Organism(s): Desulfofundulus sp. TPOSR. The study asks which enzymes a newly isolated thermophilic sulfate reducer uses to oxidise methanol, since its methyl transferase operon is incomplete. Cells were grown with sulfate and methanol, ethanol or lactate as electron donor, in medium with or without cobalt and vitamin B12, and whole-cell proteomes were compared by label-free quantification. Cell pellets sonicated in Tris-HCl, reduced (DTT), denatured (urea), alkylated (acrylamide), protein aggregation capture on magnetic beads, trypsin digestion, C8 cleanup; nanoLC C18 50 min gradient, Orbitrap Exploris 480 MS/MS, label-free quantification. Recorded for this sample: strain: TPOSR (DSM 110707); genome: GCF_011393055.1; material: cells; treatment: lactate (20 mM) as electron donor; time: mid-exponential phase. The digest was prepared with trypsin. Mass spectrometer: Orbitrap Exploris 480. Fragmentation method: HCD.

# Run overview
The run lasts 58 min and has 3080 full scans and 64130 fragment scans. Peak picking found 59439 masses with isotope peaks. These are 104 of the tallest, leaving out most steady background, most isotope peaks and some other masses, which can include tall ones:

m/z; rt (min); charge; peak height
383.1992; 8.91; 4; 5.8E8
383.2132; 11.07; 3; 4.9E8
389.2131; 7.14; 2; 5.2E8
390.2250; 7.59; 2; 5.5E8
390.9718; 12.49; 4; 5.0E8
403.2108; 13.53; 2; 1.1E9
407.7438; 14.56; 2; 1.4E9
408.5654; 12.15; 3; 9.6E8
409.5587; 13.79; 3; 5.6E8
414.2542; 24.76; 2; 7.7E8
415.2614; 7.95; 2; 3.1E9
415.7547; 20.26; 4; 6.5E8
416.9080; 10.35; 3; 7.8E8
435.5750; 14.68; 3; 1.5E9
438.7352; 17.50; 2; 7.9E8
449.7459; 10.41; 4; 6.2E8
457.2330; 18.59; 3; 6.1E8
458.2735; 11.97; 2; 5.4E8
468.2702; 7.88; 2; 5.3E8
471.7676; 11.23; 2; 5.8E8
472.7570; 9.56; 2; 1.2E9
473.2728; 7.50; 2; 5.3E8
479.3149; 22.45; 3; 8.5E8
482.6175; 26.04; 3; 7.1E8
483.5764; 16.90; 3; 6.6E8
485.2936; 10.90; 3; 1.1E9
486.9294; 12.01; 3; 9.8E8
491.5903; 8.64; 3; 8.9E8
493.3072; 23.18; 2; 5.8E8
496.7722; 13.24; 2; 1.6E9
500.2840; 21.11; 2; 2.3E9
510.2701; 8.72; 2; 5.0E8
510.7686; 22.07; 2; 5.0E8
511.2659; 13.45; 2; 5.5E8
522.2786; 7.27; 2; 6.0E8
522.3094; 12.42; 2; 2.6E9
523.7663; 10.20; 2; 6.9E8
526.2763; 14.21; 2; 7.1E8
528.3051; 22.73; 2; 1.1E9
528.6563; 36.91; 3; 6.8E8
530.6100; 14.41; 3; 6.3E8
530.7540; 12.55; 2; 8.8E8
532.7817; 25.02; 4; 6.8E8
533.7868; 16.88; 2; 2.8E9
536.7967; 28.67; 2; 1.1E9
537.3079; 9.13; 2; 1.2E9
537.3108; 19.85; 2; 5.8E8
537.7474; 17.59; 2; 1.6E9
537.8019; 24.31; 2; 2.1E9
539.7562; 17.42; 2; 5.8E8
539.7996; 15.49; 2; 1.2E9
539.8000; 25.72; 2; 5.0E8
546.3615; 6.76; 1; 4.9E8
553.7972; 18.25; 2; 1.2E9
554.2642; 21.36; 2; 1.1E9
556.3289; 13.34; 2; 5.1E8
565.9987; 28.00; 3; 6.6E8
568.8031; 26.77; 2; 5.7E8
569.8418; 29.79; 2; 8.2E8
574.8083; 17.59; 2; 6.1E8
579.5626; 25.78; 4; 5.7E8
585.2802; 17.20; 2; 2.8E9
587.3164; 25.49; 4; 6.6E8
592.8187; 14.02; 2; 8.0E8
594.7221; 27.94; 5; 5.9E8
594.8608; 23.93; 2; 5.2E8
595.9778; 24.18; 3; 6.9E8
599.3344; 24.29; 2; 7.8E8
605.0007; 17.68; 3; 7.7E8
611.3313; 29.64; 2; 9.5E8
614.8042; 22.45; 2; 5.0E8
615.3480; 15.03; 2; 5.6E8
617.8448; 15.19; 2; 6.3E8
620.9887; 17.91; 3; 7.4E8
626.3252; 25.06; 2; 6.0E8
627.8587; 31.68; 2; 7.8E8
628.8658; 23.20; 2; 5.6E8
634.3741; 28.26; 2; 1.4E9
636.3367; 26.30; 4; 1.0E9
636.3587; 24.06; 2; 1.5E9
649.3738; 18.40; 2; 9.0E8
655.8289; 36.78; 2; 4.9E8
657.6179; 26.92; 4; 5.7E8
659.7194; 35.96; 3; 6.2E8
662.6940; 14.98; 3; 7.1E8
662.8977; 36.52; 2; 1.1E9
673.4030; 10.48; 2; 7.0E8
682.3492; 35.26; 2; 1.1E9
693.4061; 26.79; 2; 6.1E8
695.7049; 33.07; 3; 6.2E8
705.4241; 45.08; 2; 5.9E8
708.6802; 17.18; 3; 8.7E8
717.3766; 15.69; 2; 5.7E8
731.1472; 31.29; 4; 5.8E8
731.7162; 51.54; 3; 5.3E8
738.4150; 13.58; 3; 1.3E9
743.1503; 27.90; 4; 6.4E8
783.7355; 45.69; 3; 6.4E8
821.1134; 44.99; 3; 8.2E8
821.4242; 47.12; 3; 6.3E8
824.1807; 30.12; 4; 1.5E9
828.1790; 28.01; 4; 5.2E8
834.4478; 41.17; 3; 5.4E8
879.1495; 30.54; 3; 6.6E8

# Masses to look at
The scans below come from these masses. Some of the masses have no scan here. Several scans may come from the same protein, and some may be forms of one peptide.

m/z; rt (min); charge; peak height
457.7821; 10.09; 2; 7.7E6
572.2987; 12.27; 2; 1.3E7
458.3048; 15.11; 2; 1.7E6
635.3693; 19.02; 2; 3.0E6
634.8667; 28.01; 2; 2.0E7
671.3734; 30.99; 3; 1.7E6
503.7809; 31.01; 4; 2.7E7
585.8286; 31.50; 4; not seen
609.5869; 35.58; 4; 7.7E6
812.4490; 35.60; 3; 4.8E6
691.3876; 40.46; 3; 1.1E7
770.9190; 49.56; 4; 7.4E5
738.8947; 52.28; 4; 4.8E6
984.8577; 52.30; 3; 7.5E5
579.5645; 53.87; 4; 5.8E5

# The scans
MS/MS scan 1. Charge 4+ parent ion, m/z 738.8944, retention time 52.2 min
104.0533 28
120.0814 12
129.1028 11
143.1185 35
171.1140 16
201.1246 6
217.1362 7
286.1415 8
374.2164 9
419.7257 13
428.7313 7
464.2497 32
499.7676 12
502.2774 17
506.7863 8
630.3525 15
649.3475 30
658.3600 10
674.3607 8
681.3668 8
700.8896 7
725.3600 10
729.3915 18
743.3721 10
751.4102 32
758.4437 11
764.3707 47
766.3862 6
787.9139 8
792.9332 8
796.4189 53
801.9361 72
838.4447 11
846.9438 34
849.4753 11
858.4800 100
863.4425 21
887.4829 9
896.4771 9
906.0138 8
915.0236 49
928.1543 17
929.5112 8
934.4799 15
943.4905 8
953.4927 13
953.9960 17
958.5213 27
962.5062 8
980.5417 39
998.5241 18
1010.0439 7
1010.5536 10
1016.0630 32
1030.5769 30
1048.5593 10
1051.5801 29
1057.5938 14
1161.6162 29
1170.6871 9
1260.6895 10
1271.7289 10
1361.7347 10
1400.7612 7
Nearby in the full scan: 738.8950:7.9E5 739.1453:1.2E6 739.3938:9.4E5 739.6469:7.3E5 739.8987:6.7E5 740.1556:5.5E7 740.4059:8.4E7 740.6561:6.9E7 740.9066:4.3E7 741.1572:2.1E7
Assigned peaks: 858.4800: b8, 796.4189: y14++, 764.3707: y6, 143.1185: a2, 846.9438: y15++, 649.3475: y5, 1030.5769: b10, 1161.6162: b11, 104.0533: M immonium, 863.4425: y7, 928.1543: y25+++, 502.2774: y4, 171.1140: b2, 934.4799: y8, 120.0814: F immonium, 658.3600: internal PFGKDL, 1361.7347: b13, 1010.5536: b19++ isotope, 1260.6895: b12, 887.4829: b17-NH3++, 896.4771: y16++, 374.2164: y3, 787.9139: y14-NH3++, 681.3668: b13++, 286.1415: b3, 506.7863: b10-H2O++, 674.3607: y12++, 1010.0439: b19++, 201.1246: internal VT
Sequence: AVDFGRVLTAMVTPFGKDLAVDFQQAR (confidence 99%)
From: 4-hydroxy-tetrahydrodipicolinate synthase (dapA, A0A1M6B6J5, Desulfofundulus thermosubterraneus)

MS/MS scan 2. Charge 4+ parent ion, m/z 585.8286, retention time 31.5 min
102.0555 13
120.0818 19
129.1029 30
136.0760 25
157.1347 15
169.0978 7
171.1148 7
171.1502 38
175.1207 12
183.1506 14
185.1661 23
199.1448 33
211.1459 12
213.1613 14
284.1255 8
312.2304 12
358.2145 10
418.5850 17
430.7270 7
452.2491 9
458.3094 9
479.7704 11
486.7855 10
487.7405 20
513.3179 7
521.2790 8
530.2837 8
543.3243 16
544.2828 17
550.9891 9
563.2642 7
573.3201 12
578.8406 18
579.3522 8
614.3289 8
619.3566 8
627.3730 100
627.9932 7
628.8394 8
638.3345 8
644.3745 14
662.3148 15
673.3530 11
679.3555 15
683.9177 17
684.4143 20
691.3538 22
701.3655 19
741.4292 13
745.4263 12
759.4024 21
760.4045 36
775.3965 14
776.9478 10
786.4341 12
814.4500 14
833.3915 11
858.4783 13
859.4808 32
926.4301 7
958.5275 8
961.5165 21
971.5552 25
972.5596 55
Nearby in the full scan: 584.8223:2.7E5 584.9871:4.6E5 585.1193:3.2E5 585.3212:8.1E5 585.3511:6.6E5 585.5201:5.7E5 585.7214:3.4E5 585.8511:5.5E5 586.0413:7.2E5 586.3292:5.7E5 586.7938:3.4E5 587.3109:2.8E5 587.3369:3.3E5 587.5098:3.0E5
Assigned peaks: 627.3730: y12++, 972.5596: y9, 136.0760: Y immonium, 691.3538: b6, 487.7405: b9++, 684.4143: y13++ isotope, 578.8406: y11++, 683.9177: y13++, 418.5850: y12+++, 544.2828: b10++, 543.3243: y10++, 741.4292: y14++, 102.0555: E immonium, 175.1207: y1, 673.3530: b6-H2O, 776.9478: y15++, 486.7855: y9++, 284.1255: internal PAD, 563.2642: b5
Sequence: GYRGEKPADLPALVEAIGRTAR (confidence 90%)
From: Acetyltransferase (SAMN02745219_01243, A0A1M6ELP2, Desulfofundulus thermosubterraneus)
Further peaks fit a co-eluting peptide: VVLVDADIGLR (2+), giving 199.1448: b2, 312.2304: b3, 458.3094: y4, 644.3745: y6, 759.4024: y7, 858.4783: y8, 971.5552: y9

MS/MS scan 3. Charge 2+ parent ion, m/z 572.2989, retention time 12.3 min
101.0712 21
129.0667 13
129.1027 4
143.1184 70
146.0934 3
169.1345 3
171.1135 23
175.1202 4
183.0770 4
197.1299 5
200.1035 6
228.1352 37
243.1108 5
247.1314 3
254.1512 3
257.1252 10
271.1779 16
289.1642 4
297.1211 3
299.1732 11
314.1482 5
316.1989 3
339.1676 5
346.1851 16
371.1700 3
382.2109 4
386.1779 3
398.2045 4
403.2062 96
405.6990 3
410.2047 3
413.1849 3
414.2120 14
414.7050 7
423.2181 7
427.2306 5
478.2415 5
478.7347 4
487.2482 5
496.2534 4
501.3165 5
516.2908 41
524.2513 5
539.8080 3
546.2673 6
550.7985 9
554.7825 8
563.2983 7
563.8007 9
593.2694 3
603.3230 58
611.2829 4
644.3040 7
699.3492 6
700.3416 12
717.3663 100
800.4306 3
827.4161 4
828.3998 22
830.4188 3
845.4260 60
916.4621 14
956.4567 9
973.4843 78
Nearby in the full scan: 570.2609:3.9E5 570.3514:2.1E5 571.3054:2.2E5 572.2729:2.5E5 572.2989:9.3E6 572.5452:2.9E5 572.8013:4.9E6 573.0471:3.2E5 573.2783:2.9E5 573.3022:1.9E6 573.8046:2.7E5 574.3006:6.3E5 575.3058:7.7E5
Assigned peaks: 717.3663: y8, 403.2062: y5, 973.4843: y11, 143.1184: a2, 845.4260: y9, 603.3230: y7, 516.2908: y6, 228.1352: b3, 171.1135: b2, 828.3998: y9-NH3, 101.0712: Q immonium, 271.1779: a4, 346.1851: y4, 414.2120: y9-H2O++, 916.4621: y10, 129.0667: internal GA, 700.3416: y8-NH3, 299.1732: b4, 257.1252: internal GAQ, 563.8007: parent-H2O++ isotope, 956.4567: y11-NH3, 423.2181: y9++, 414.7050: y9-NH3++, 563.2983: parent-H2O++, 200.1035: internal AQ, 699.3492: y8-H2O, 427.2306: b5, 314.1482: internal AQN, 478.2415: y11-H2O++, 487.2482: y11++, 524.2513: b6-NH3, 243.1108: internal QN, 611.2829: b7-NH3, 478.7347: y11-NH3++, 827.4161: y9-H2O, 175.1202: y1, 289.1642: y3, 371.1700: internal GAQN, 386.1779: y5-NH3, 410.2047: b5-NH3
Sequence: GIGAQNSIGGGGR (confidence 99%)
From: Histidine--tRNA ligase (hisS, A0A1M6IEE6, Desulfofundulus thermosubterraneus)

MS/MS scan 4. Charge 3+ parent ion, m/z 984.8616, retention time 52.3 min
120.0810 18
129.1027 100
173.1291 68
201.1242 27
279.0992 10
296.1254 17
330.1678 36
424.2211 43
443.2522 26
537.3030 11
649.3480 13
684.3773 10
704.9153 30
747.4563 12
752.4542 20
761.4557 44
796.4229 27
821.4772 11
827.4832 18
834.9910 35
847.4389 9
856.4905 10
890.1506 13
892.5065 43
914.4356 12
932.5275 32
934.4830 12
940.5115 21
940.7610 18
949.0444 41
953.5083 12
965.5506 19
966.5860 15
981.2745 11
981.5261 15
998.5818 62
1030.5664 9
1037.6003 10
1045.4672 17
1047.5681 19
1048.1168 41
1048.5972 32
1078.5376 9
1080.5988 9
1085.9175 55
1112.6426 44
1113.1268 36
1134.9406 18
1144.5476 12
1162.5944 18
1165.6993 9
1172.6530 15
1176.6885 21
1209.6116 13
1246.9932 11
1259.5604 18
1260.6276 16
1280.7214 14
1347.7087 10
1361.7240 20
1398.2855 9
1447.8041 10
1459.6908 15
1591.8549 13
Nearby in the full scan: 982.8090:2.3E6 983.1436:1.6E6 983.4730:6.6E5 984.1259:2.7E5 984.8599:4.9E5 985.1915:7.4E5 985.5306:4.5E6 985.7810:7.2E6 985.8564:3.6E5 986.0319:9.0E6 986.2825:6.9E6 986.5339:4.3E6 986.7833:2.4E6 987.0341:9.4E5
Same neutral mass as scan 1, at another charge and at about the same time. Recurring here: that scan's y5, y8 and y14++.
Assigned peaks: 796.4229: y14++, 1047.5681: y9, 1162.5944: y10, 120.0810: F immonium, 649.3480: y5, 934.4830: y8, 953.5083: b18++, 1347.7087: y12
Sequence: AVDFGRVLTAMVTPFGKDLAVDFQQAR (confidence 90%)
From: 4-hydroxy-tetrahydrodipicolinate synthase (dapA, A0A1M6B6J5, Desulfofundulus thermosubterraneus)

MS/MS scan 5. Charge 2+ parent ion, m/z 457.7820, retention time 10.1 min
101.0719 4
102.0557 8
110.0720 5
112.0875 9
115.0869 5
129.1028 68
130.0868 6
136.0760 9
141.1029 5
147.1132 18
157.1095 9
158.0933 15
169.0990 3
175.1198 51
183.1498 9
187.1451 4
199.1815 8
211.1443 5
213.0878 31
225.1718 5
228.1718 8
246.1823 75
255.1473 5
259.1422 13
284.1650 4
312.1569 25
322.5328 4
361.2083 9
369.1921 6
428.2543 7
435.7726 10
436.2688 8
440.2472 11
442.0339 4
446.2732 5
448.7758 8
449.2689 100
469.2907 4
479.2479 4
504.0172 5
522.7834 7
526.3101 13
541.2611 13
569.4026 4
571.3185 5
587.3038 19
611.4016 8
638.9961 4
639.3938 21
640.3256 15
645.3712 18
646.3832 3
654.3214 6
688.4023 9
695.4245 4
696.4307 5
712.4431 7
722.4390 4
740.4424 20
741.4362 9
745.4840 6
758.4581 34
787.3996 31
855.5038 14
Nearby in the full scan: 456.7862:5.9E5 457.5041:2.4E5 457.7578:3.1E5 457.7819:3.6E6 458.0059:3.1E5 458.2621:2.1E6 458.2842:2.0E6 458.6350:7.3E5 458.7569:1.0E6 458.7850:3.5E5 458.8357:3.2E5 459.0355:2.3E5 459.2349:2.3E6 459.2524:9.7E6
Assigned peaks: 449.2689: parent-NH3++, 175.1198: y1, 758.4581: y7, 639.3938: b6, 740.4424: b7, 645.3712: y6, 158.0933: y1-NH3, 259.1422: y2-NH3, 526.3101: b5, 157.1095: y1-H2O, 112.0875: R-NH3 immonium, 741.4362: y7-NH3, 611.4016: a6, 448.7758: parent-H2O++, 255.1473: b5-NH3++, 446.2732: y4, 469.2907: b4, 101.0719: Q immonium, 722.4390: b7-H2O
Sequence: RLAQGLTR (confidence 99%)
From: Acetyltransferase (SAMN02745219_01243, A0A1M6ELP2, Desulfofundulus thermosubterraneus)

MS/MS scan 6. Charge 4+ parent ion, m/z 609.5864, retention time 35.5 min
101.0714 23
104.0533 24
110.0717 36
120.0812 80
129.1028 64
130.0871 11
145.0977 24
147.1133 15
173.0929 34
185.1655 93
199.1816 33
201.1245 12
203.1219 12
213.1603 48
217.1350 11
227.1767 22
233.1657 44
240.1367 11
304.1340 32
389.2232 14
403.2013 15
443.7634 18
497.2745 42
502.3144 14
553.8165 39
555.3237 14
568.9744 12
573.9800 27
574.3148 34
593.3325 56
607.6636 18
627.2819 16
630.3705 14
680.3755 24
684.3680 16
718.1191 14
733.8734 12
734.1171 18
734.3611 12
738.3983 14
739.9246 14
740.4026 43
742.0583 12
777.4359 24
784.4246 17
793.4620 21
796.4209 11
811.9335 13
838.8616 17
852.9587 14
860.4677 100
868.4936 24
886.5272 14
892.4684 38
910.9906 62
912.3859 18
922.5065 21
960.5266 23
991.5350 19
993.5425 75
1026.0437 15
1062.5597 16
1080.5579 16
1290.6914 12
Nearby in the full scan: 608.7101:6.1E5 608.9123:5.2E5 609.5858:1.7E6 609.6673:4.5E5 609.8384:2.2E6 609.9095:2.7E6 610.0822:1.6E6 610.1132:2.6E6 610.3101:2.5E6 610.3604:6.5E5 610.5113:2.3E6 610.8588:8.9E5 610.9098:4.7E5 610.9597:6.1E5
Assigned peaks: 860.4677: y15++, 185.1655: a2, 120.0812: F immonium, 129.1028: y1-H2O, 910.9906: y16++, 213.1603: b2, 892.4684: y7, 574.3148: y15+++ isotope, 173.0929: internal TA, 304.1340: internal TAM, 573.9800: y15+++, 777.4359: y6, 145.0977: internal TA-CO, 104.0533: M immonium, 960.5266: b9, 101.0714: Q immonium, 991.5350: y8, 607.6636: y16+++, 684.3680: y18+++, 1062.5597: y9, 1026.0437: y18++, 147.1133: y1, 403.2013: internal TAMV, 738.3983: y13++, 630.3705: y5, 502.3144: y4, 389.2232: y6++, 811.9335: y14++, 201.1245: internal VT, 1290.6914: y11, 130.0871: y1-NH3
Sequence: VLTAMVTPFGKDLAVDFQQARK (confidence 99%)
From: 4-hydroxy-tetrahydrodipicolinate synthase (dapA, A0A1M6B6J5, Desulfofundulus thermosubterraneus)

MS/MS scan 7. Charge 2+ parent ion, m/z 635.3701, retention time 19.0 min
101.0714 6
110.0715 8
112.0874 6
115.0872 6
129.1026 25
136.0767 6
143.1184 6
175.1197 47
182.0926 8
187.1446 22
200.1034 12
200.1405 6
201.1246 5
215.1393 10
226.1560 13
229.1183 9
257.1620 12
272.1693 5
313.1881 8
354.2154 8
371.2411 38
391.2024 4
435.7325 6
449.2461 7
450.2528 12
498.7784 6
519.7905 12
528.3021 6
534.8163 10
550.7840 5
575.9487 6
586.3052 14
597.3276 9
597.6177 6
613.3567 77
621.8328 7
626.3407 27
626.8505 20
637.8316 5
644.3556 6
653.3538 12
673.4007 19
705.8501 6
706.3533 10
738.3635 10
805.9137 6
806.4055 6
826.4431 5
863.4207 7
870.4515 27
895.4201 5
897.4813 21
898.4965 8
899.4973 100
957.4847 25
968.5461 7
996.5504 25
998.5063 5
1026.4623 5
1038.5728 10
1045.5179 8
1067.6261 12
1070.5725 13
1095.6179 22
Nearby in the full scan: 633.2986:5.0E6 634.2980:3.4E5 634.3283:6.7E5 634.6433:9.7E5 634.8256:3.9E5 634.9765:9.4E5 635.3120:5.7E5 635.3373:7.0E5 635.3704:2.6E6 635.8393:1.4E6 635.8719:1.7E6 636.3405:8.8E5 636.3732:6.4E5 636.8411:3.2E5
Assigned peaks: 899.4973: y9, 175.1197: y1, 371.2411: b3, 996.5504: b10, 1095.6179: b11, 187.1446: a2, 897.4813: b9, 626.8505: parent-NH3++, 673.4007: y7, 519.7905: y10-NH3++, 1067.6261: a11, 257.1620: y2-NH3, 450.2528: y9++, 1038.5728: y10-NH3, 215.1393: b2, 354.2154: b3-NH3, 449.2461: b9++, 112.0874: R-NH3 immonium, 528.3021: y10++, 498.7784: b10++, 826.4431: b8
Sequence: TLRPEGTAAVVR (confidence 99%)
From: Histidine--tRNA ligase (hisS, A0A1M6IEE6, Desulfofundulus thermosubterraneus)

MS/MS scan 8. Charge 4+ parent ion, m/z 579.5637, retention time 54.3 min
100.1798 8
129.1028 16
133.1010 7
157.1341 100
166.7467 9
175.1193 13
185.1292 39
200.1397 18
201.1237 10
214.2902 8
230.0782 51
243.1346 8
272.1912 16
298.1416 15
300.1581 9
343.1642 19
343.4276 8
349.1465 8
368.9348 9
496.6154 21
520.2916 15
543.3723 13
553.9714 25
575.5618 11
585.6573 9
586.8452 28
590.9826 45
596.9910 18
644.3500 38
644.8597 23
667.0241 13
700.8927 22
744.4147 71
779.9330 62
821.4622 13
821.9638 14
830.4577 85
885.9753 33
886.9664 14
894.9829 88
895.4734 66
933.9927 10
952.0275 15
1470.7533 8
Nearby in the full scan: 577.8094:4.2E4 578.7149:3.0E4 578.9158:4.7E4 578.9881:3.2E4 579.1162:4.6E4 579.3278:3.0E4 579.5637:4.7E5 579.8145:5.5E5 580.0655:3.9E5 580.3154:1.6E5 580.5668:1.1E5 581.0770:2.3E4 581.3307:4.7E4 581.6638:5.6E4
Assigned peaks: no assignments
Sequence: no confident match

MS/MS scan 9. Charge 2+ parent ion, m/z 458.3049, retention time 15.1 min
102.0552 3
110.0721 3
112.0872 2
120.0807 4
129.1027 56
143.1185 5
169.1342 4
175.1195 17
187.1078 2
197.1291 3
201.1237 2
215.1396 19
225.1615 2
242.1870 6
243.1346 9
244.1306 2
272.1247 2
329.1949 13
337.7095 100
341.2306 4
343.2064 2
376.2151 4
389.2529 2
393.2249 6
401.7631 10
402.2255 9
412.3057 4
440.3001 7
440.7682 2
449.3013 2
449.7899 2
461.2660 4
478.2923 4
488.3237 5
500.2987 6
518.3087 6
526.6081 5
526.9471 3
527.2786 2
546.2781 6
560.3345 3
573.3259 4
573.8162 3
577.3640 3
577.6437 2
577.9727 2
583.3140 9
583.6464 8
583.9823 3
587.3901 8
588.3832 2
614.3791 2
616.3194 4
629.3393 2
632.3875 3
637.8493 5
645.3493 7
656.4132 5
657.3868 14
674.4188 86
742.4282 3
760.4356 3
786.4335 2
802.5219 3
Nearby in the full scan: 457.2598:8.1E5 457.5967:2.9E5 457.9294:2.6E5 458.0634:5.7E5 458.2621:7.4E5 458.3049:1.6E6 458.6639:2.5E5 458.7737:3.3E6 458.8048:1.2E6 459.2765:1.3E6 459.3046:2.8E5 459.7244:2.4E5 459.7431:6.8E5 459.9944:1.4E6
Assigned peaks: 674.4188: y6, 215.1396: internal TL, 175.1195: y1, 401.7631: y7++, 587.3901: y5, 242.1870: b2, 488.3237: y4, 656.4132: y6-H2O, 802.5219: y7, 197.1291: internal TL-H2O, 187.1078: internal SV, 449.3013: parent-H2O++, 112.0872: R-NH3 immonium, 449.7899: parent-NH3++, 389.2529: y3, 201.1237: internal VT, 225.1615: b2-NH3
Sequence: LKSVVTLR (confidence 99%)
From: Stage 0 sporulation protein A homolog (SAMN02745219_02036, A0A1M6HLG3, Desulfofundulus thermosubterraneus)

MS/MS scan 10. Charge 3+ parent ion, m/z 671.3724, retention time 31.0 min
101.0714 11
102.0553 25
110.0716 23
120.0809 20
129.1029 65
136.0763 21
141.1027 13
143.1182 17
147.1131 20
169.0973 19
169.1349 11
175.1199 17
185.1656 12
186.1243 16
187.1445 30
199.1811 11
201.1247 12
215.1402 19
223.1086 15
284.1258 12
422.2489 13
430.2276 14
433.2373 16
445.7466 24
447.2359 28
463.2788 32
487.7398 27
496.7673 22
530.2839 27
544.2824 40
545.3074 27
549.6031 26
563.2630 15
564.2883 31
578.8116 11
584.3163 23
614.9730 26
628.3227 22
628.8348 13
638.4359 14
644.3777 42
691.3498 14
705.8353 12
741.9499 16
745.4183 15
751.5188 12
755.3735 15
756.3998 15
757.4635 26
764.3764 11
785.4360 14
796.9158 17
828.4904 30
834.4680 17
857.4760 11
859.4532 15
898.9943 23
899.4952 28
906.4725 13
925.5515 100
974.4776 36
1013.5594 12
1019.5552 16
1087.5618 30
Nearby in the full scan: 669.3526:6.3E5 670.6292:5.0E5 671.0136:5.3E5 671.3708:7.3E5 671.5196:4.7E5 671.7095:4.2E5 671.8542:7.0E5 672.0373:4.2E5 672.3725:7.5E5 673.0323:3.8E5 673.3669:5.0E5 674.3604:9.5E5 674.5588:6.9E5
Against scan 2, the neutral mass is about 328.19 Da lighter. The peaks in common include that scan's b5, b6, b9++, b10++ and y1. Shifted by that mass, divided by the ion's charge: that scan's y9 to 644.3777 (y6 here), y12++ to 463.2788 (y9++ here).
Assigned peaks: 925.5515: y9, 644.3777: y6, 544.2824: b10++, 974.4776: b9, 463.2788: y9++, 1087.5618: b10, 828.4904: y8, 545.3074: y5, 487.7398: b9++, 757.4635: y7, 102.0553: E immonium, 628.3227: b12++, 136.0763: Y immonium, 175.1199: y1, 859.4532: b8, 563.2630: b5, 430.2276: b8++, 691.3498: b6, 284.1258: internal PAD
Sequence: GYRGEKPADLPALVEAIGR (confidence 99%)
From: Acetyltransferase (SAMN02745219_01243, A0A1M6ELP2, Desulfofundulus thermosubterraneus)

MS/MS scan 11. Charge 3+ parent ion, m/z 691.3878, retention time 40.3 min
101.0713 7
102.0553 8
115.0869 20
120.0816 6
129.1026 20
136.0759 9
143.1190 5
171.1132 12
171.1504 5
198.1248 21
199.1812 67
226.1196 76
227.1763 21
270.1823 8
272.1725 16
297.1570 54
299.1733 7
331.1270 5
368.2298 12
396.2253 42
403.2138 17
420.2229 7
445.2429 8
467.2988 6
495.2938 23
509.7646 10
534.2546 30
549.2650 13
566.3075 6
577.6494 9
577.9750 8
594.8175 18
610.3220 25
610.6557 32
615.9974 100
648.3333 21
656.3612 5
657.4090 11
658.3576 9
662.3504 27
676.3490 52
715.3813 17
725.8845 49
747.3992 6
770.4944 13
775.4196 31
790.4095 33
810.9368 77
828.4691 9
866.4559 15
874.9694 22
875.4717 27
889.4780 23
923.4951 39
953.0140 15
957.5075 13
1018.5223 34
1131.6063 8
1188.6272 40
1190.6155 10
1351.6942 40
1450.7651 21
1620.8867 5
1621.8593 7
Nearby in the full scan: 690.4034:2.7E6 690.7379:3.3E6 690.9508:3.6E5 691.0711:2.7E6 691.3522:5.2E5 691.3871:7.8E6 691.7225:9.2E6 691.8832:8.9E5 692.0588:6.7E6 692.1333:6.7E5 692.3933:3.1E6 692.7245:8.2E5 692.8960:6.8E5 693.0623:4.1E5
Assigned peaks: no assignments
Sequence: unknown

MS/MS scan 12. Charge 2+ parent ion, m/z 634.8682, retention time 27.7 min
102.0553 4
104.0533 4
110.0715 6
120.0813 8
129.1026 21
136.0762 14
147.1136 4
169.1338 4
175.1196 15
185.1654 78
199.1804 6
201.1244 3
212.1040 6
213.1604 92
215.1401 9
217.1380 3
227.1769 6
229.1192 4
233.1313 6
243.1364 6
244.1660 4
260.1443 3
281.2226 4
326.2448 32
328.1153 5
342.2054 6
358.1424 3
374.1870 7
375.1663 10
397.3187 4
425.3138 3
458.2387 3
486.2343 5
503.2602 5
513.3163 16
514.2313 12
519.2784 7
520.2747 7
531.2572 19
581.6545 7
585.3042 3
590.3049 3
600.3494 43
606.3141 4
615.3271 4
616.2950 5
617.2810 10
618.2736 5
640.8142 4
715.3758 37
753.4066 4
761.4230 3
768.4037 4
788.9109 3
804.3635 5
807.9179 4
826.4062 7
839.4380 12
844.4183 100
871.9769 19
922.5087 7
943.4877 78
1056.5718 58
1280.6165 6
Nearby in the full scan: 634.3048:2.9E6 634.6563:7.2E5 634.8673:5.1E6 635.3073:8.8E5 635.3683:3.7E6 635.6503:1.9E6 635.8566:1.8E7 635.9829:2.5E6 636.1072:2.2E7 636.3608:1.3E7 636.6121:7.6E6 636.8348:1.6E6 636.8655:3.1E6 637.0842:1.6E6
Assigned peaks: 844.4183: y7, 213.1604: b2, 185.1654: a2, 943.4877: y8, 1056.5718: y9, 600.3494: y5, 715.3758: y6, 326.2448: b3, 513.3163: y4, 175.1196: y1, 826.4062: y7-H2O, 520.2747: y9-NH3++, 227.1769: internal LL, 199.1804: internal LL-CO, 342.2054: internal LVE, 102.0553: E immonium, 397.3187: a4, 229.1192: internal VE, 201.1244: internal VE-CO, 425.3138: b4
Sequence: VLLVEDSPLQR (confidence 90%); or VLIVEDSPLQR (confidence 5%)
The sequence fits with Ile and with Leu.
From: Stage 0 sporulation protein A homolog (SAMN02745219_02036, A0A1M6HLG3, Desulfofundulus thermosubterraneus)

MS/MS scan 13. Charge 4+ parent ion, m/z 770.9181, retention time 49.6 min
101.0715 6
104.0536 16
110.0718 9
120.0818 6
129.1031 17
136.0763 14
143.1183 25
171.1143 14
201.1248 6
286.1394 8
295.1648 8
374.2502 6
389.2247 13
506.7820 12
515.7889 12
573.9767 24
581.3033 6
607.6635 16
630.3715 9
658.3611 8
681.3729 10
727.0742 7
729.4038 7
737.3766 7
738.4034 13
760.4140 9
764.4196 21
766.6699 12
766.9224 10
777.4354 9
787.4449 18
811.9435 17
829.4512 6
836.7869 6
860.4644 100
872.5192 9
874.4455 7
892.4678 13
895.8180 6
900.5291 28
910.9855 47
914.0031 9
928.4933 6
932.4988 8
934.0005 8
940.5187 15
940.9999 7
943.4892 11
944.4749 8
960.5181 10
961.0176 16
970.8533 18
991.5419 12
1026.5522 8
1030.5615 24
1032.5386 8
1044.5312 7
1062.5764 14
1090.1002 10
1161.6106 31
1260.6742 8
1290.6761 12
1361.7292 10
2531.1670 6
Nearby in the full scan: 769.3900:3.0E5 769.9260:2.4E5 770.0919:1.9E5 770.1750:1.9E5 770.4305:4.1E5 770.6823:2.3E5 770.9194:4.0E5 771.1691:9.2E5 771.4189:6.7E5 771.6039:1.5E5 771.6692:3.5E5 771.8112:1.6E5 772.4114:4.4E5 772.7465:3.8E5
Against scan 4, the neutral mass is about 128.08 Da heavier. Moved by the same mass, divided by the ion's charge: scan 4's y5 to 777.4354 (y6 here), y8 to 1062.5764 (y9 here), y10 to 1290.6761 (y11 here), y14++ to 860.4644 (y15++ here).
Assigned peaks: 860.4644: y15++, 910.9855: y16++, 1161.6106: b11, 143.1183: a2, 1030.5615: b10, 573.9767: y15+++, 970.8533: y26+++, 129.1031: y1-H2O, 811.9435: y14++, 961.0176: y17++ isotope, 607.6635: y16+++, 104.0536: M immonium, 1062.5764: y9, 171.1143: b2, 389.2247: y6++, 738.4034: y13++, 892.4678: y7, 515.7889: b10++, 991.5419: y8, 506.7820: b10-H2O++, 766.6699: parent-NH3++++, 1290.6761: y11, 960.5181: y17++, 1361.7292: b13, 766.9224: parent-NH3++++ isotope, 681.3729: b13++, 777.4354: y6, 630.3715: y5, 760.4140: y6-NH3, 286.1394: b3, 658.3611: internal PFGKDL, 944.4749: b18-H2O++, 1260.6742: b12, 932.4988: y25+++, 874.4455: y7-H2O, 729.4038: y13-H2O++, 101.0715: Q immonium, 120.0818: F immonium, 201.1248: internal VT, 374.2502: y3, 581.3033: b11++
Sequence: AVDFGRVLTAMVTPFGKDLAVDFQQARK (confidence 99%)
From: 4-hydroxy-tetrahydrodipicolinate synthase (dapA, A0A1M6B6J5, Desulfofundulus thermosubterraneus)

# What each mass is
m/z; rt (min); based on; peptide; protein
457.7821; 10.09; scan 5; RLAQGLTR; Acetyltransferase (A0A1M6ELP2)
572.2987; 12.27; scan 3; GIGAQNSIGGGGR; hisS
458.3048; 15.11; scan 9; LKSVVTLR; Stage 0 sporulation protein A homolog (A0A1M6HLG3)
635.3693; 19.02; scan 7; TLRPEGTAAVVR; hisS
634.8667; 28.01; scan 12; VLLVEDSPLQR; Stage 0 sporulation protein A homolog (A0A1M6HLG3)
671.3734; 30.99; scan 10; GYRGEKPADLPALVEAIGR; Acetyltransferase (A0A1M6ELP2)
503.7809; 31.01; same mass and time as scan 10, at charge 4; GYRGEKPADLPALVEAIGR; Acetyltransferase (A0A1M6ELP2)
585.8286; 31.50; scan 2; GYRGEKPADLPALVEAIGRTAR; Acetyltransferase (A0A1M6ELP2)
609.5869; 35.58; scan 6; VLTAMVTPFGKDLAVDFQQARK; dapA
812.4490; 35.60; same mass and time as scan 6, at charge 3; VLTAMVTPFGKDLAVDFQQARK; dapA
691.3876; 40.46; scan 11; no label; -
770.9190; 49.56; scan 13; AVDFGRVLTAMVTPFGKDLAVDFQQARK; dapA
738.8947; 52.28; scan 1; AVDFGRVLTAMVTPFGKDLAVDFQQAR; dapA
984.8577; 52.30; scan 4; AVDFGRVLTAMVTPFGKDLAVDFQQAR; dapA
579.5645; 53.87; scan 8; no label; -

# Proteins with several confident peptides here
- Scans 1, 4, 6 and 13: 3 peptides of 4-hydroxy-tetrahydrodipicolinate synthase (dapA, A0A1M6B6J5, Desulfofundulus thermosubterraneus). These scans cover residues 2-29 of its 294 residues.
- Scans 2, 5 and 10: 3 peptides of Acetyltransferase (SAMN02745219_01243, A0A1M6ELP2, Desulfofundulus thermosubterraneus). These scans cover residues 592-599 and 617-638 of its 671 residues.
- Scans 3 and 7: 2 peptides of Histidine--tRNA ligase (hisS, A0A1M6IEE6, Desulfofundulus thermosubterraneus). These scans cover residues 77-88 and 273-285 of its 424 residues.
- Scans 9 and 12: 2 peptides of Stage 0 sporulation protein A homolog (SAMN02745219_02036, A0A1M6HLG3, Desulfofundulus thermosubterraneus). These scans cover residues 117-124 and 143-153 of its 438 residues.